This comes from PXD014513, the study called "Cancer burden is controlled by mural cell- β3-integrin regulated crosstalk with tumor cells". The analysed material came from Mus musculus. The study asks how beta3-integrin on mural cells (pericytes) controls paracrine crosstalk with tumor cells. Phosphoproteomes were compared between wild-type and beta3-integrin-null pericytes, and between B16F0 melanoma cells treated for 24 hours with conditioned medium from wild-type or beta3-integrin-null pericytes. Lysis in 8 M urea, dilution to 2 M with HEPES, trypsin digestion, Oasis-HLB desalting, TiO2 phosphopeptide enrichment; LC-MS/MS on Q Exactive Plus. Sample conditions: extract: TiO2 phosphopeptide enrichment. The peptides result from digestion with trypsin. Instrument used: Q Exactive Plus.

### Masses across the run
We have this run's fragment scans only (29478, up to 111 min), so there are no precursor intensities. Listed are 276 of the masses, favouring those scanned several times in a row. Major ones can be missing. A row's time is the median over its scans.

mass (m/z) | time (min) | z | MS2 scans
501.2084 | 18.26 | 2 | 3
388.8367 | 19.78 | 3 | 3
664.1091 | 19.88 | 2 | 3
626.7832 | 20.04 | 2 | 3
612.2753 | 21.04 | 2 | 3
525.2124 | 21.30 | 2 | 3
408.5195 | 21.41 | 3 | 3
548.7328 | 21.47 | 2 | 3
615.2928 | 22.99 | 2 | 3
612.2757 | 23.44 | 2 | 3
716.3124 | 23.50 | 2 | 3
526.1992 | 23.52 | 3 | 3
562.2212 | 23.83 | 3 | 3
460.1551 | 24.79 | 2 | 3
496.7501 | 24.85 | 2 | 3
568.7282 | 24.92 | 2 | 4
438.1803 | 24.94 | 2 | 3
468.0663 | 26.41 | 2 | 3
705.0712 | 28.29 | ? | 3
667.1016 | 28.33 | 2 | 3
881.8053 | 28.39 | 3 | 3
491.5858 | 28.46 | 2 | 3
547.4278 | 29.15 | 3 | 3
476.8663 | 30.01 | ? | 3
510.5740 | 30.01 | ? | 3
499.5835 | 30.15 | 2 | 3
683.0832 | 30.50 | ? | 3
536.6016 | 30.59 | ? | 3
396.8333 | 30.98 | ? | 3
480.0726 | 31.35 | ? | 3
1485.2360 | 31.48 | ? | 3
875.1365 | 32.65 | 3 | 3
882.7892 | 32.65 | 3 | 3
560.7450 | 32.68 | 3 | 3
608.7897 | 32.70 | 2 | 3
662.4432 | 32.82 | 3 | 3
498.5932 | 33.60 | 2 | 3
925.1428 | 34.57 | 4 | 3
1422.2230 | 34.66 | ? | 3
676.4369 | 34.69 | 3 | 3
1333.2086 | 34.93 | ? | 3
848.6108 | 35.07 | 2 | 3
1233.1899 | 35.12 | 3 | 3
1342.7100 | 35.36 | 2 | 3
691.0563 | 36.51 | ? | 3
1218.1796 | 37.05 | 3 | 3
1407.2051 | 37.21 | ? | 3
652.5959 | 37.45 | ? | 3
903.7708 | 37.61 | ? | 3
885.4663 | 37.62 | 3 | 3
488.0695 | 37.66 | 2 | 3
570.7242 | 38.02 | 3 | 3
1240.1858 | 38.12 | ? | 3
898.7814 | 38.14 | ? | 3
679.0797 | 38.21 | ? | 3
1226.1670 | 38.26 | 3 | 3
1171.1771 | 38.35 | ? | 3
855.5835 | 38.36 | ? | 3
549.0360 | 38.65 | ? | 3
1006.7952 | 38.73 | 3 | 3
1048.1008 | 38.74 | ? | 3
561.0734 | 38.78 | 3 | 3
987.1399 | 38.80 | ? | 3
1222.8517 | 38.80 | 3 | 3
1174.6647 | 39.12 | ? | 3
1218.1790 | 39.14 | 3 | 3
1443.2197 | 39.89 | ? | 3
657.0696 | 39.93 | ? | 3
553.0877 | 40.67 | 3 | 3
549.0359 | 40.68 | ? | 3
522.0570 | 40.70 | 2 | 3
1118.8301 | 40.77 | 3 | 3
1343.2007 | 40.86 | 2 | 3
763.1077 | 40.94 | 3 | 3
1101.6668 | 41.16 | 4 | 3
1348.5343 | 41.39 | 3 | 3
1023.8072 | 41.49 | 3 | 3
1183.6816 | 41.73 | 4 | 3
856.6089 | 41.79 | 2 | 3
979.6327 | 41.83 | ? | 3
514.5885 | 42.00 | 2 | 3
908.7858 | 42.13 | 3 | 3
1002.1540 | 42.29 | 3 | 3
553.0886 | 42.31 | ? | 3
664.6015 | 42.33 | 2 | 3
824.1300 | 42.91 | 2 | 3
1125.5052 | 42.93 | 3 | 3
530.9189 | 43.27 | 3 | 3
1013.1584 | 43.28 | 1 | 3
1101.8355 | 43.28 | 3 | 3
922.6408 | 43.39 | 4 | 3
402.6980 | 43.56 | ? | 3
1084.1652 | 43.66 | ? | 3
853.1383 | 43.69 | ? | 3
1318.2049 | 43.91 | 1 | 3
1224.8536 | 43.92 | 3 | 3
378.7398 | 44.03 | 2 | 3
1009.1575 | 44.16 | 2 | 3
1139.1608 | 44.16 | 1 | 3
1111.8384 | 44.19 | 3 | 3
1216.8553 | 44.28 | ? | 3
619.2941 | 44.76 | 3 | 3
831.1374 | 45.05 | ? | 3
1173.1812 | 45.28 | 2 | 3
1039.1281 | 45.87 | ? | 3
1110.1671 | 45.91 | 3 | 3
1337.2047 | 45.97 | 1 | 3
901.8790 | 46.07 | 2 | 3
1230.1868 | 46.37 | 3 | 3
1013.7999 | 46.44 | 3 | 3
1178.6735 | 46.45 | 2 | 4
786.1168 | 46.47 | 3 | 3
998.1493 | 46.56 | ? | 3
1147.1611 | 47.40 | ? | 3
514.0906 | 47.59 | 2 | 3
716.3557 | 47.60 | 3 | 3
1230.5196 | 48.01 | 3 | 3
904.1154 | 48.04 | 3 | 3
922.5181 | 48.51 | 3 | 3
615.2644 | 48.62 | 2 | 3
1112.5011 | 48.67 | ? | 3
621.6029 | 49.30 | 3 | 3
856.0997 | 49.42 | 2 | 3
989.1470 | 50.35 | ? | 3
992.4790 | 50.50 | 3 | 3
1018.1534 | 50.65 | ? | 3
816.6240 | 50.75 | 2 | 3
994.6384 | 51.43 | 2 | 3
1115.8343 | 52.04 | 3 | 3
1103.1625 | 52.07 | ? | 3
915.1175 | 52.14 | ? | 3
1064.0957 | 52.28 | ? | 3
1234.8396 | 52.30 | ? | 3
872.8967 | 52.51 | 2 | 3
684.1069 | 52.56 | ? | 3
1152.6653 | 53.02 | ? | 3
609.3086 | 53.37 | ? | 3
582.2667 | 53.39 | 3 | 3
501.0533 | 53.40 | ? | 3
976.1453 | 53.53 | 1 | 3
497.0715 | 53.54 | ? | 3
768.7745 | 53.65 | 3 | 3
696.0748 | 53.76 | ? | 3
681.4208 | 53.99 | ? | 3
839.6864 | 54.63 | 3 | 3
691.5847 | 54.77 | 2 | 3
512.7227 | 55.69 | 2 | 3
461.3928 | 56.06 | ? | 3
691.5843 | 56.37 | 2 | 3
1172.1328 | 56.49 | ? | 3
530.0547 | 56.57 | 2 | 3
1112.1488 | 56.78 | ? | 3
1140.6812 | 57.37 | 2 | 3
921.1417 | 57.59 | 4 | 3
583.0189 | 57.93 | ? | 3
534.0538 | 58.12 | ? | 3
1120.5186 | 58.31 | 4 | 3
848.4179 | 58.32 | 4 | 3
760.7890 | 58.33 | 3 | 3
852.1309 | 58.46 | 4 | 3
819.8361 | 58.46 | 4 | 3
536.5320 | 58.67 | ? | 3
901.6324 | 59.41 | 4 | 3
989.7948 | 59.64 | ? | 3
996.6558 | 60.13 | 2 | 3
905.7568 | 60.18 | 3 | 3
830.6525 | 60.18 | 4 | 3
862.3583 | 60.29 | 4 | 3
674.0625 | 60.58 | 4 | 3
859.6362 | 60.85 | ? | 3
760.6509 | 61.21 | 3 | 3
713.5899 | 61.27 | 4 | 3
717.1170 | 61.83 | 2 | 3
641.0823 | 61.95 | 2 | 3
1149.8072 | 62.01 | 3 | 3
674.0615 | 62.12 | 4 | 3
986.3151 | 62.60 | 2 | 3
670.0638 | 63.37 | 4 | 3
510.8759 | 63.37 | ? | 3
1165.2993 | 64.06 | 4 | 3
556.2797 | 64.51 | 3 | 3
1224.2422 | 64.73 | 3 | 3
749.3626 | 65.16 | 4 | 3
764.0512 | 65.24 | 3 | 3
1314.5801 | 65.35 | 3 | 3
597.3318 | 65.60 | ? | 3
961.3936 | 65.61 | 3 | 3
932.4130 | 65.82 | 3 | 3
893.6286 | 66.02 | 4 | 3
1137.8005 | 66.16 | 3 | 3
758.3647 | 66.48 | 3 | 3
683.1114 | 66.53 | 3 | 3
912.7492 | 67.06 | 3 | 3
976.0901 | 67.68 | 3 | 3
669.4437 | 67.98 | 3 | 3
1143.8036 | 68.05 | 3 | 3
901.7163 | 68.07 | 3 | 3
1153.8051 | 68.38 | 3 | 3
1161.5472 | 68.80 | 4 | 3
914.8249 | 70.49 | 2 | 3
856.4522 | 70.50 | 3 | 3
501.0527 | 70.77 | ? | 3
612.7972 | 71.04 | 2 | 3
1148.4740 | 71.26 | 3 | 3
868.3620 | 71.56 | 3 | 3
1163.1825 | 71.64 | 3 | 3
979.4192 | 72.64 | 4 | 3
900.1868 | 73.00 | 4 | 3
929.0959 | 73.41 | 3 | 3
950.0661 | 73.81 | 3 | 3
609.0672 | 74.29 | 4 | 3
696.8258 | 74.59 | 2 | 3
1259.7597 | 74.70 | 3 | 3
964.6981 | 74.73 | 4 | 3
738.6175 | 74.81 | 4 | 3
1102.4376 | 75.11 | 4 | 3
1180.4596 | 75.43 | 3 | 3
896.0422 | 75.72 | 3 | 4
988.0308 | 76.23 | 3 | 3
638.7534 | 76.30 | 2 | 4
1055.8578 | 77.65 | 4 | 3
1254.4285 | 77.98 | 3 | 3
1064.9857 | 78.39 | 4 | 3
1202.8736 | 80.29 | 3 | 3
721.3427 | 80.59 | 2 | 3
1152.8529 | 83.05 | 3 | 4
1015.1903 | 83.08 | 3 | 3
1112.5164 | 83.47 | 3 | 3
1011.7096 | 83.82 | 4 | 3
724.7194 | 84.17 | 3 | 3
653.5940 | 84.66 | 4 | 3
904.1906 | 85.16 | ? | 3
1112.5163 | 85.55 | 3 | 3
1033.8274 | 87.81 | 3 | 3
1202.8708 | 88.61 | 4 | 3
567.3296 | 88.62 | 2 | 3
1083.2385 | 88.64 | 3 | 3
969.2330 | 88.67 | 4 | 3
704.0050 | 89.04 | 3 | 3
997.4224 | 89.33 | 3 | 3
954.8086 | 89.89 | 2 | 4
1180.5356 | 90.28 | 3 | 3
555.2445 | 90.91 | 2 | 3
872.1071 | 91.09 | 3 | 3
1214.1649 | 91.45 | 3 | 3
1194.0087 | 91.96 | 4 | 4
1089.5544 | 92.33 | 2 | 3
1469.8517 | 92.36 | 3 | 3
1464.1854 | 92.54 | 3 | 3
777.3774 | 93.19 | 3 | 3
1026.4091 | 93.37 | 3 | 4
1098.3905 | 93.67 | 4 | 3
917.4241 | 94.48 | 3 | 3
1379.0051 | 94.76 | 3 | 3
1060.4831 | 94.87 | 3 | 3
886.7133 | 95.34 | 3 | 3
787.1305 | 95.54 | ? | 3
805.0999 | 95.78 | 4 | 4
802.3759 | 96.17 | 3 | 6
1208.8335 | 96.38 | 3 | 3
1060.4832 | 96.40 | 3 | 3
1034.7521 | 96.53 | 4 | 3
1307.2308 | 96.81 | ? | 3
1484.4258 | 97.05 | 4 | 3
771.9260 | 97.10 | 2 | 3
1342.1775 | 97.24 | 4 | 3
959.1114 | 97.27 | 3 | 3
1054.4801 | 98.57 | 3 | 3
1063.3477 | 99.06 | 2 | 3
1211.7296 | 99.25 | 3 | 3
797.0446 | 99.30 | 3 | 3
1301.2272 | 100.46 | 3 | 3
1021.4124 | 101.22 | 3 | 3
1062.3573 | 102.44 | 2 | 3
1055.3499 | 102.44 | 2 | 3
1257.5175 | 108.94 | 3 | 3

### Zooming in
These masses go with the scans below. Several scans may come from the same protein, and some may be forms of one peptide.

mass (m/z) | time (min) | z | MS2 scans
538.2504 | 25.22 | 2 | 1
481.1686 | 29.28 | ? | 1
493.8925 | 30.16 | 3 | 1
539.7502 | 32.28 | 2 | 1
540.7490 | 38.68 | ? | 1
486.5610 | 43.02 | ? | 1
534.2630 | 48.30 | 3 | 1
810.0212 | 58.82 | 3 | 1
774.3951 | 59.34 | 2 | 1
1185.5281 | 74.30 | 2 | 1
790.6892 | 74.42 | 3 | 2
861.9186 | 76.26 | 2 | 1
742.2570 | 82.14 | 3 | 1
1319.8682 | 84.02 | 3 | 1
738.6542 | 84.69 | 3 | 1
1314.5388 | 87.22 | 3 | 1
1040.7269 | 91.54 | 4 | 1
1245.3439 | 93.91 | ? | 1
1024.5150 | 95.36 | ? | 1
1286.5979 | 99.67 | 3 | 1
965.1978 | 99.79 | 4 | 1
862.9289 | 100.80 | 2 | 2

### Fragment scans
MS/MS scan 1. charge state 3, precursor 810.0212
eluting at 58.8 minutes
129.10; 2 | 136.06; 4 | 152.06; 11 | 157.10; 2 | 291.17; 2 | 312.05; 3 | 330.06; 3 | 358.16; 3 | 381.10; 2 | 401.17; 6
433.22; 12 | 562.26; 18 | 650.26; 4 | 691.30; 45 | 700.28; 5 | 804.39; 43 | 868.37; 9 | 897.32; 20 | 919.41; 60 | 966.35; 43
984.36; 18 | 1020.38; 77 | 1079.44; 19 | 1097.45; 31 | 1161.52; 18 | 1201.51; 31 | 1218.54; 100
Peaks accounted for: {"433.22": "y4", "562.26": "y5", "691.30": "y6", "804.39": "y7", "919.41": "y8", "1161.52": "y10", "1218.54": "y11", "897.32": "b7", "984.36": "b8", "1097.45": "b9", "1201.51": "y11-NH3", "700.28": "b6-H3PO4", "966.35": "b8-H2O", "1079.44": "b9-H2O", "358.16": "int(EEV)"}
Best hit: KDS[Phospho]EEEVSLLGNQDIEEGNSR
Confidence in the match: confident
Alternatives: none close

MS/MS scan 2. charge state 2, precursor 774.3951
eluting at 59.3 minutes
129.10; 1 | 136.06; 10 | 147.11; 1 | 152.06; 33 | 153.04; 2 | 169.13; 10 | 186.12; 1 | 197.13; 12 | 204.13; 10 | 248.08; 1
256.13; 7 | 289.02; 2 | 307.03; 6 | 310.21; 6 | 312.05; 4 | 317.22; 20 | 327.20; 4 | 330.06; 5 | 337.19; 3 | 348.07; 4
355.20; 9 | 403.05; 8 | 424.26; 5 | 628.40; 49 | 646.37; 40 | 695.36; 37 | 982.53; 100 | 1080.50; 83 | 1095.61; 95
Peaks accounted for: {"147.11": "y1", "204.13": "y2", "317.22": "y3", "628.40": "y6", "1080.50": "y10", "695.36": "y13(2+)", "256.13": "b3", "355.20": "b4", "129.10": "y1-H2O", "186.12": "y2-H2O", "982.53": "y10-H3PO4", "1095.61": "y11-H3PO4", "646.37": "y13-H3PO4(2+)", "337.19": "b4-H2O", "327.20": "a4", "169.13": "int(PV-CO)", "197.13": "int(PV)", "310.21": "int(PVI)", "424.26": "int(PVIN)"}
Best hit: SAPVINNGS[Phospho]PTILGK
Confidence in the match: confident
Alternatives: none close

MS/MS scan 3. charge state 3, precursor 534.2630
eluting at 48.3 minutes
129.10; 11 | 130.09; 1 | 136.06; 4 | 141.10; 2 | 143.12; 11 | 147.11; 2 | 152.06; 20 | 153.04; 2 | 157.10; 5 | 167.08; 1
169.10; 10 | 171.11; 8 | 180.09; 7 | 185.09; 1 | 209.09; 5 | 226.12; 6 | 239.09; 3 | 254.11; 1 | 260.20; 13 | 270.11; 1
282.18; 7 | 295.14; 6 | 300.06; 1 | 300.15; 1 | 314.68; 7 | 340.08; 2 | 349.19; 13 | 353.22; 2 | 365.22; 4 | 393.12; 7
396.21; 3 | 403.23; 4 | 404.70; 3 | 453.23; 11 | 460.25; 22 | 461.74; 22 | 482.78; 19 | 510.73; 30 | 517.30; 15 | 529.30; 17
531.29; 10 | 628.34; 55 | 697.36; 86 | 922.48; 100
Peaks accounted for: {"147.11": "y1", "403.23": "y5", "460.25": "y6", "531.29": "y7", "628.34": "y8", "314.68": "y8(2+)", "510.73": "y11(2+)", "171.11": "b2", "300.15": "b3", "129.10": "y1-H2O", "130.09": "y1-NH3", "697.36": "y9-H3PO4", "349.19": "y9-H3PO4(2+)", "922.48": "y11-H3PO4", "461.74": "y11-H3PO4(2+)", "143.12": "a2", "141.10": "int(PA-CO)", "169.10": "int(PA)", "226.12": "int(PQ)", "282.18": "int(PAL)", "393.12": "int(PQS[Phospho])"}
Best hit: AVEPALPQS[Phospho]PAGGAGAK
Confidence in the match: confident
Alternatives: none close

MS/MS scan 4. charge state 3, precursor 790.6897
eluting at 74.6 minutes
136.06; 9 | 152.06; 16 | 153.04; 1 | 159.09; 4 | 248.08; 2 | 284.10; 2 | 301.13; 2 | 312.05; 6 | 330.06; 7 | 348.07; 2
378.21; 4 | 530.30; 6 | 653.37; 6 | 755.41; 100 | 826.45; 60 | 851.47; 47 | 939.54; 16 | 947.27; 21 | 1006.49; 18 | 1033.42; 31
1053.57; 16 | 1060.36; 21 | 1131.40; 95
Peaks accounted for: {"530.30": "y5", "755.41": "y7", "378.21": "y7(2+)", "826.45": "y8", "939.54": "y9", "1053.57": "y10", "947.27": "b7", "1060.36": "b8", "1131.40": "b9", "1033.42": "b9-H3PO4", "301.13": "int(WN)", "159.09": "imm(W)"}
Best hit: RYDS[Phospho]DDDLAWNIAPQGLQGR
Confidence in the match: likely
Alternatives: RY[Phospho]DSDDDLAWNIAPQGLQGR [unlikely]
These differ only in where the modification sits.

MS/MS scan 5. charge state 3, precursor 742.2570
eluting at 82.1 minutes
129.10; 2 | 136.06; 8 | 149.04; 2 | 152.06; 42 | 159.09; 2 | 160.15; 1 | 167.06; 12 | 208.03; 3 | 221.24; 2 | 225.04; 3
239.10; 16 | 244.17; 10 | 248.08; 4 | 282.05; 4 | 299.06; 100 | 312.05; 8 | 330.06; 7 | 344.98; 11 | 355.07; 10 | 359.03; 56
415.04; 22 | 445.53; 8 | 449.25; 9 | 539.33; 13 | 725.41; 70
Peaks accounted for: -
Best hit: none found

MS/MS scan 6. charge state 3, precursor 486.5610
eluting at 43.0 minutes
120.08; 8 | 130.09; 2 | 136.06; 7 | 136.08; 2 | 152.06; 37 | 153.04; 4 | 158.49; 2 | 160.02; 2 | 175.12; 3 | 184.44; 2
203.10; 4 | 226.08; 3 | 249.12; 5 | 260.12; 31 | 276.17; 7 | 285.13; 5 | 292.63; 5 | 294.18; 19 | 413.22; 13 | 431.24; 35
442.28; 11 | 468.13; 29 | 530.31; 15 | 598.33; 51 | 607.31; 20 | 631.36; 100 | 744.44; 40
Peaks accounted for: {"294.18": "y2", "431.24": "y3", "530.31": "y4", "631.36": "y5", "744.44": "y6", "130.09": "y1-NH3", "276.17": "y2-H2O", "285.13": "int(HF)", "120.08": "imm(F)"}
Best hit: SS[Phospho]SEDKITVHFK
Confidence in the match: unlikely
Alternatives: S[Phospho]SSEDKITVHFK [unlikely]; SSS[Phospho]EDKITVHFK [unlikely]
These differ only in where the modification sits.

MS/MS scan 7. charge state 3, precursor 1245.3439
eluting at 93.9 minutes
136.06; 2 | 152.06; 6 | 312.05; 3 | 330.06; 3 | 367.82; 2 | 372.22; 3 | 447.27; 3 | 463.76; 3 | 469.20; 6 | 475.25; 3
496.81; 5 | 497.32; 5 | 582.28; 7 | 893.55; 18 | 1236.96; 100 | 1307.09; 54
Peaks accounted for: -
Best hit: no reliable match

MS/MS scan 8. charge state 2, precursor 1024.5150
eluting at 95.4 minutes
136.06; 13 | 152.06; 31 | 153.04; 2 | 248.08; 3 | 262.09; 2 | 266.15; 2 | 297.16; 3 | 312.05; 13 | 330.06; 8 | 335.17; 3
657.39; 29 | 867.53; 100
Peaks accounted for: {"657.39": "y6", "867.53": "y8", "266.15": "b3-H3PO4", "297.16": "int(PAQ)"}
Best hit: S[Phospho]PVS[Phospho]PLAAQGIPLPAQLTK
Confidence in the match: possible
Alternatives: none close

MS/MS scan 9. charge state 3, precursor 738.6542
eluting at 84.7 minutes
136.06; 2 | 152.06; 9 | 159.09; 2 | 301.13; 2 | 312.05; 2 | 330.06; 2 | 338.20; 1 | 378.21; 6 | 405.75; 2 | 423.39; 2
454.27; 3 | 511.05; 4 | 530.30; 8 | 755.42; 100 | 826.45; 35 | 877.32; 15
Peaks accounted for: {"530.30": "y5", "755.42": "y7", "378.21": "y7(2+)", "826.45": "y8", "877.32": "b8-H3PO4", "301.13": "int(WN)", "159.09": "imm(W)"}
Best hit: YDS[Phospho]DDDLAWNIAPQGLQGR
Confidence in the match: possible
Alternatives: none close

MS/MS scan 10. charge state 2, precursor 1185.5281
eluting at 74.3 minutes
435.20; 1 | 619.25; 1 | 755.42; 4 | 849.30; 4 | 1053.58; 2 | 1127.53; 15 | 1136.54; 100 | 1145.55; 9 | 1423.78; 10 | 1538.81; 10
Peaks accounted for: {"755.42": "y7", "1053.58": "y10", "1423.78": "y13", "1538.81": "y14", "435.20": "b3", "619.25": "b5-H3PO4", "849.30": "b7-H3PO4", "1136.54": "parent-H3PO4(2+)"}
Best hit: RYDS[Phospho]DDDLAWNIAPQGLQGR
Confidence in the match: probable
Alternatives: none close

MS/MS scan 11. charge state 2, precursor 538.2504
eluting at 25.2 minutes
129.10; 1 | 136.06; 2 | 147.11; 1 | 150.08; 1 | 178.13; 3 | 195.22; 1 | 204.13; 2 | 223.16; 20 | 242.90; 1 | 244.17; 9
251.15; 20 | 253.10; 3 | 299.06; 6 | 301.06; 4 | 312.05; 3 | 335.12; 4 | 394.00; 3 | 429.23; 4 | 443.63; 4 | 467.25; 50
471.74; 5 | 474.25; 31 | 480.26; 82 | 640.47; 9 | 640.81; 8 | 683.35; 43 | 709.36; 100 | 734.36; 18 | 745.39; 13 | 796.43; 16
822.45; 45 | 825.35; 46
Peaks accounted for: {"147.11": "y1", "244.17": "y2", "825.35": "y8", "251.15": "b2", "129.10": "y1-H2O", "734.36": "b8-H3PO4", "223.16": "a2"}
Best hit: HLGNAATS[Phospho]PK
Confidence in the match: possible
Alternatives: HLGNAAT[Phospho]SPK [unlikely]
These differ only in where the modification sits.

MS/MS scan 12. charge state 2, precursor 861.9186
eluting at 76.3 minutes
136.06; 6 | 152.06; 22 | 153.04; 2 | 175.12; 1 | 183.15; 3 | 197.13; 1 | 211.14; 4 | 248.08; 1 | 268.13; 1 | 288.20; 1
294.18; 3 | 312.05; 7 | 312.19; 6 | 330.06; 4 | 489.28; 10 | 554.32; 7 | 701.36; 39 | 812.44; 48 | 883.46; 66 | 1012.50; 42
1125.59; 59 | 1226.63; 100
Peaks accounted for: {"175.12": "y1", "288.20": "y2", "489.28": "y4", "701.36": "y6", "883.46": "y8-H3PO4", "1012.50": "y9-H3PO4", "1125.59": "y10-H3PO4", "1226.63": "y11-H3PO4", "268.13": "b3-H2O", "183.15": "int(PL-CO)", "211.14": "int(PL)", "294.18": "int(TPL-H2O)", "312.19": "int(TPL)", "554.32": "int(PLTLE)"}
Best hit: STPLTLEIS[Phospho]PDNSLR
Confidence in the match: confident
Alternatives: none close

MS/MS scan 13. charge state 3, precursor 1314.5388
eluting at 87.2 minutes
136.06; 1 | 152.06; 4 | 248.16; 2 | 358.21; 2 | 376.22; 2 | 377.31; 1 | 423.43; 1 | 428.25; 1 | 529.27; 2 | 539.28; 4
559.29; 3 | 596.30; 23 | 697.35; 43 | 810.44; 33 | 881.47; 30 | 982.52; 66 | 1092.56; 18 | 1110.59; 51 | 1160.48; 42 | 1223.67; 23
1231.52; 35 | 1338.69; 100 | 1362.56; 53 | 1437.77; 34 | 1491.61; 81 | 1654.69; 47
Peaks accounted for: {"248.16": "y2", "376.22": "y3", "539.28": "y4", "596.30": "y5", "697.35": "y6", "810.44": "y7", "881.47": "y8", "982.52": "y9", "1110.59": "y10", "1223.67": "y11", "1338.69": "y12", "1437.77": "y13", "428.25": "b4", "559.29": "b5", "1160.48": "b10", "1231.52": "b11", "1362.56": "b12", "1491.61": "b13", "1654.69": "b14", "358.21": "y3-H2O", "1092.56": "y10-H2O"}
Best hit: KGELMENDQDAMEYS[Phospho]S[Phospho]EEEEVDLQTALTGYQTK
Confidence in the match: likely
Alternatives: KGELMENDQDAMEY[Phospho]SS[Phospho]EEEEVDLQTALTGYQTK [unlikely]; KGELMENDQDAMEY[Phospho]S[Phospho]SEEEEVDLQTALTGYQTK [unlikely]
These differ only in where the modification sits.

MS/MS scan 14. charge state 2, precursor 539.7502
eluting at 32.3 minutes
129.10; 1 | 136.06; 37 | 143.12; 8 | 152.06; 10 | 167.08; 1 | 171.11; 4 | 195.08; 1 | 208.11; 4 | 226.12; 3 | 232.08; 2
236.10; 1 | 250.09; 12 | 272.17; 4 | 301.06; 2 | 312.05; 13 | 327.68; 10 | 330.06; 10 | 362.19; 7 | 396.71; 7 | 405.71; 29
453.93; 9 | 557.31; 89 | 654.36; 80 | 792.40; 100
Peaks accounted for: -
Best hit: no peptide assigned

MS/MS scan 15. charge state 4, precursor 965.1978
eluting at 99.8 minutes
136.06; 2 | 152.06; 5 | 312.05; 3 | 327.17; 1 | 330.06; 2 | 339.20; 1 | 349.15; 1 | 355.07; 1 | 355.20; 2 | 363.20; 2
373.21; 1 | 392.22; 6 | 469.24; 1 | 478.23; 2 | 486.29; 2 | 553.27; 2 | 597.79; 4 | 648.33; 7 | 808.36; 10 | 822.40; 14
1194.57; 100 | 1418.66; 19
Peaks accounted for: {"363.20": "y3", "478.23": "y4", "648.33": "y6", "822.40": "y8", "1194.57": "y11", "597.79": "y11(2+)", "349.15": "b3", "808.36": "b8-H3PO4", "327.17": "int(QTP)", "553.27": "int(PNVNQ)"}
Best hit: GQYYGGS[Phospho]LPNVNQIGSSSVDLAFQTPFQSSGLDTSR
Confidence in the match: unlikely
Alternatives: GQYYGGSLPNVNQIGS[Phospho]SSVDLAFQTPFQSSGLDTSR [unlikely]; GQYYGGSLPNVNQIGSS[Phospho]SVDLAFQTPFQSSGLDTSR [unlikely]; GQYYGGSLPNVNQIGSSS[Phospho]VDLAFQTPFQSSGLDTSR [unlikely]
These differ only in where the modification sits.

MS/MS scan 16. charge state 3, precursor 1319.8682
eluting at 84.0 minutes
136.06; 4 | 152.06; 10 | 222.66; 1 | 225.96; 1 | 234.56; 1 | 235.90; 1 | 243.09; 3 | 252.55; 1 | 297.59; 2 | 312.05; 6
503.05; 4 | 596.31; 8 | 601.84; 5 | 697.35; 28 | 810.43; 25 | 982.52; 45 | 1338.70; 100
Peaks accounted for: {"596.31": "y5", "697.35": "y6", "810.43": "y7", "982.52": "y9", "1338.70": "y12"}
Best hit: KGELM[Oxidation]ENDQDAMEYS[Phospho]S[Phospho]EEEEVDLQTALTGYQTK
Confidence in the match: unlikely
Alternatives: KGELM[Oxidation]ENDQDAMEY[Phospho]S[Phospho]SEEEEVDLQTALTGYQTK [unlikely]; KGELMENDQDAM[Oxidation]EY[Phospho]S[Phospho]SEEEEVDLQTALTGYQTK [unlikely]; KGELM[Oxidation]ENDQDAMEY[Phospho]SS[Phospho]EEEEVDLQTALTGYQTK [unlikely]
These differ only in where the modification sits.

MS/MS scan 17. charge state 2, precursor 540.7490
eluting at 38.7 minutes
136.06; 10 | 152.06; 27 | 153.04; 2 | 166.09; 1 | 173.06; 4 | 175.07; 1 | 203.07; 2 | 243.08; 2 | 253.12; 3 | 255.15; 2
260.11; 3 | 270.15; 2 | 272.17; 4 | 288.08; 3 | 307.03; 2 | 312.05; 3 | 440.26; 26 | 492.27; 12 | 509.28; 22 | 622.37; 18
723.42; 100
Peaks accounted for: {"272.17": "y2", "440.26": "y4", "260.11": "b2", "255.15": "y2-NH3", "509.28": "y5-H3PO4", "622.37": "y6-H3PO4", "723.42": "y7-H3PO4"}
Best hit: VC[Carbamidomethyl]TIS[Phospho]PAPR
Confidence in the match: confident
Alternatives: none close

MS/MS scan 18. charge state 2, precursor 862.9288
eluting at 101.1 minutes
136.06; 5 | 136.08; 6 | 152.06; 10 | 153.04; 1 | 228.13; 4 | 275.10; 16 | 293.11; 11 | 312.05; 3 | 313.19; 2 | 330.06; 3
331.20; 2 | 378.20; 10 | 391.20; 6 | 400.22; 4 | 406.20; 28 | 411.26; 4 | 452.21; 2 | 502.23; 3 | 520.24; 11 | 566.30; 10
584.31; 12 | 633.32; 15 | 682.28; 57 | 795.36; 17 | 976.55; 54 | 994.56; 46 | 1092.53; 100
Peaks accounted for: {"331.20": "y3", "682.28": "y6", "795.36": "y7", "1092.53": "y10", "293.11": "b2", "406.20": "b3", "520.24": "b4", "633.32": "b5", "313.19": "y3-H2O", "400.22": "y4-H3PO4", "584.31": "y6-H3PO4", "994.56": "y10-H3PO4", "275.10": "b2-H2O", "502.23": "b4-H2O", "378.20": "a3", "228.13": "int(IN)", "391.20": "int(YIN)", "411.26": "int(LPTV)", "136.08": "imm(Y)"}
Best hit: [Acetyl]-SYINLPTVLPSS[Phospho]PSK
Confidence in the match: probable
Alternatives: [Acetyl]-SYINLPTVLPS[Phospho]SPSK [unlikely]
These differ only in where the modification sits.

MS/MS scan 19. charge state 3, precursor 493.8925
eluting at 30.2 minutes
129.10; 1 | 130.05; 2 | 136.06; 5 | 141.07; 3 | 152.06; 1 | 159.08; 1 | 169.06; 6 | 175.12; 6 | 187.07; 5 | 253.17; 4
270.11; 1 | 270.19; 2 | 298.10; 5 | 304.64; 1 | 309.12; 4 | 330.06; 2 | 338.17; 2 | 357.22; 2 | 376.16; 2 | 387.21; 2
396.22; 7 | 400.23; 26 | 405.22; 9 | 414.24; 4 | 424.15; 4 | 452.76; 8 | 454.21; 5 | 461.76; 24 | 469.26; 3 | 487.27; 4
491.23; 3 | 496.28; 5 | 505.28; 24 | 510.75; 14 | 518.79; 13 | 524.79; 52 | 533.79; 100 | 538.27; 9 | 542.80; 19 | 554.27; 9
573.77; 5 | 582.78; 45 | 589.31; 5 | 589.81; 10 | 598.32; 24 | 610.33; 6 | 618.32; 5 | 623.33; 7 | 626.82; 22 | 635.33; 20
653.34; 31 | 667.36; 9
Peaks accounted for: {"175.12": "y1", "400.23": "y3", "487.27": "y4", "376.16": "y6(2+)", "454.21": "y7(2+)", "510.75": "y8(2+)", "554.27": "y9(2+)", "582.78": "y10(2+)", "187.07": "b2", "469.26": "y4-H2O", "653.34": "y6-H3PO4", "405.22": "y7-H3PO4(2+)", "461.76": "y8-H3PO4(2+)", "505.28": "y9-H3PO4(2+)", "533.79": "y10-H3PO4(2+)", "573.77": "y10-H2O(2+)", "598.32": "y11-H3PO4(2+)", "626.82": "y12-H3PO4(2+)", "169.06": "b2-H2O", "298.10": "b3-H2O", "159.08": "a2", "270.19": "int(LR)", "357.22": "int(SLR)", "414.24": "int(GSLR)"}
Best hit: EGEGSLRPS[Phospho]SPQR
Confidence in the match: possible
Alternatives: EGEGSLRPSS[Phospho]PQR [possible]
These differ only in where the modification sits.

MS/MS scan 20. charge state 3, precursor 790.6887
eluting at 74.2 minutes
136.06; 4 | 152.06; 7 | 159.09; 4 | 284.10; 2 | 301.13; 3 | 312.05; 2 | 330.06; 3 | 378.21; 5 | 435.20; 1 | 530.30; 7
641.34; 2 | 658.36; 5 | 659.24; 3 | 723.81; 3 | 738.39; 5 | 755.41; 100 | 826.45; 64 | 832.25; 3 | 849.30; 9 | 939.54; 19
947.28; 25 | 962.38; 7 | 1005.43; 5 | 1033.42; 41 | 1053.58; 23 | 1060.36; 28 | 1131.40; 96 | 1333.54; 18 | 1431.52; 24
The same neutral mass as scan 10, at another charge and at about the same time. Shared peaks include that scan's b3, y7 and y10.
Peaks accounted for: {"530.30": "y5", "658.36": "y6", "755.41": "y7", "378.21": "y7(2+)", "826.45": "y8", "939.54": "y9", "1053.58": "y10", "435.20": "b3", "832.25": "b6", "947.28": "b7", "1060.36": "b8", "1131.40": "b9", "659.24": "b10(2+)", "1431.52": "b11", "641.34": "y6-NH3", "738.39": "y7-NH3", "849.30": "b7-H3PO4", "962.38": "b8-H3PO4", "1033.42": "b9-H3PO4", "1333.54": "b11-H3PO4", "723.81": "b12-H3PO4(2+)", "301.13": "int(WN)", "159.09": "imm(W)"}
Best hit: RYDS[Phospho]DDDLAWNIAPQGLQGR
Confidence in the match: confident
Alternatives: none close

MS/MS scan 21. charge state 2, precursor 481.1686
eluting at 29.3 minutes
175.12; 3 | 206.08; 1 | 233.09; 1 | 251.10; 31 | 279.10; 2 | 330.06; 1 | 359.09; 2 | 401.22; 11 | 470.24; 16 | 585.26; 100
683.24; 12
Peaks accounted for: {"175.12": "y1", "401.22": "y3", "683.24": "y5", "279.10": "b2", "470.24": "y4-H3PO4", "585.26": "y5-H3PO4", "251.10": "a2"}
Best hit: DYDS[Phospho]PER
Confidence in the match: confident
Alternatives: none close

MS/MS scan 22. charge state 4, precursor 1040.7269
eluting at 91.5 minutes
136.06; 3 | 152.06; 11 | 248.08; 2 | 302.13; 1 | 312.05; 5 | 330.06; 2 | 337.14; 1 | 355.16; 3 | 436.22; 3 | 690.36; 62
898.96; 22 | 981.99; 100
Peaks accounted for: {"690.36": "y6", "898.96": "y16(2+)", "302.13": "b3", "981.99": "y18-H3PO4(2+)", "355.16": "int(PQE)"}
Best hit: TEAPAPAS[Phospho]TIPQESWPGPTTPS[Phospho]PTSRPPWAVDPAFAER
Confidence in the match: unlikely
Alternatives: TEAPAPASTIPQES[Phospho]WPGPTTPS[Phospho]PTSRPPWAVDPAFAER [unlikely]; TEAPAPASTIPQESWPGPTT[Phospho]PS[Phospho]PTSRPPWAVDPAFAER [unlikely]; TEAPAPAST[Phospho]IPQESWPGPTTPS[Phospho]PTSRPPWAVDPAFAER [unlikely]
These differ only in where the modification sits.

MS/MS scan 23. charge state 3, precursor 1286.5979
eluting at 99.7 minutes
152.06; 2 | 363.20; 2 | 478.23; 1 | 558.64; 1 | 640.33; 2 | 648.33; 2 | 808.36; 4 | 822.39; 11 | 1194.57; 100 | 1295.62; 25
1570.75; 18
Peaks accounted for: {"363.20": "y3", "478.23": "y4", "648.33": "y6", "822.39": "y8", "1194.57": "y11", "1295.62": "y12", "1570.75": "y14", "808.36": "b8-H3PO4"}
Best hit: GQYYGGS[Phospho]LPNVNQIGSSSVDLAFQTPFQSSGLDTSR
Confidence in the match: unlikely
Alternatives: GQYYGGSLPNVNQIGSSS[Phospho]VDLAFQTPFQSSGLDTSR [unlikely]; GQYYGGSLPNVNQIGS[Phospho]SSVDLAFQTPFQSSGLDTSR [unlikely]; GQYYGGSLPNVNQIGSS[Phospho]SVDLAFQTPFQSSGLDTSR [unlikely]
These differ only in where the modification sits.

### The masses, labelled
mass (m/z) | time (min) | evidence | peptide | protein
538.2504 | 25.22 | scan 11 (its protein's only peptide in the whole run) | HLGNAATS[Phospho]PK (site uncertain) | Zc3h8 (rests on one peptide)
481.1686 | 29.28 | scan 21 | DYDS[Phospho]PER | Rbm5
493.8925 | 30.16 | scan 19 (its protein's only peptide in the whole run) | EGEGSLRPS[Phospho]SPQR (site uncertain) | Ddx59 (rests on one peptide)
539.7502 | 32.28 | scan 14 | unknown | -
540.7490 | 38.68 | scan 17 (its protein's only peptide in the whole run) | VC[Carbamidomethyl]TIS[Phospho]PAPR | Cbfa2t2 (rests on one peptide)
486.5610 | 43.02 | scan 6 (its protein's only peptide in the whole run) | SS[Phospho]SEDKITVHFK (site uncertain) | Fdx1 (rests on one peptide)
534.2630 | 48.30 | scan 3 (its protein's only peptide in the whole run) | AVEPALPQS[Phospho]PAGGAGAK | Slx9 (rests on one peptide)
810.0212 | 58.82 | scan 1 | KDS[Phospho]EEEVSLLGNQDIEEGNSR | Atp6v0a2
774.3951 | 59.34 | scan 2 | SAPVINNGS[Phospho]PTILGK | Mta1
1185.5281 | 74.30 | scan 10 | RYDS[Phospho]DDDLAWNIAPQGLQGR | Integral membrane protein GPR137B (Q8C7F6)
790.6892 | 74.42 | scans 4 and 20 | RYDS[Phospho]DDDLAWNIAPQGLQGR | Integral membrane protein GPR137B (Q8C7F6)
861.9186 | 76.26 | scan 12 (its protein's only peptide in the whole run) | STPLTLEIS[Phospho]PDNSLR | Pdzrn3 (rests on one peptide)
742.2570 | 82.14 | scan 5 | unknown | -
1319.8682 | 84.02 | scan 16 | KGELM[Oxidation]ENDQDAMEYS[Phospho]S[Phospho]EEEEVDLQTALTGYQTK (only a guess) | Ddx46, if the peptide is right
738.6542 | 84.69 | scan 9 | YDS[Phospho]DDDLAWNIAPQGLQGR (uncertain) | Integral membrane protein GPR137B (Q8C7F6), if the peptide is right
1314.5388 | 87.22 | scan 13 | KGELMENDQDAMEYS[Phospho]S[Phospho]EEEEVDLQTALTGYQTK (site uncertain) | Ddx46
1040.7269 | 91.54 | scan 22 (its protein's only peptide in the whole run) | TEAPAPAS[Phospho]TIPQESWPGPTTPS[Phospho]PTSRPPWAVDPAFAER (only a guess) | Pdlim7, if the peptide is right (rests on one peptide)
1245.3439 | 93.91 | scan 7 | unknown | -
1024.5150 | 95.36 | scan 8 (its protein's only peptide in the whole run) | S[Phospho]PVS[Phospho]PLAAQGIPLPAQLTK (uncertain) | Kctd15, if the peptide is right (rests on one peptide)
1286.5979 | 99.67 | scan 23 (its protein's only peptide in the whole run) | GQYYGGS[Phospho]LPNVNQIGSSSVDLAFQTPFQSSGLDTSR (only a guess) | Crtc1, if the peptide is right (rests on one peptide)
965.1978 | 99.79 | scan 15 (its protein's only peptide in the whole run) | GQYYGGS[Phospho]LPNVNQIGSSSVDLAFQTPFQSSGLDTSR (only a guess) | Crtc1, if the peptide is right (rests on one peptide)
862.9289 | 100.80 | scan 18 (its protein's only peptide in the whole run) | [Acetyl]-SYINLPTVLPSS[Phospho]PSK (site uncertain) | Tk1 (rests on one peptide)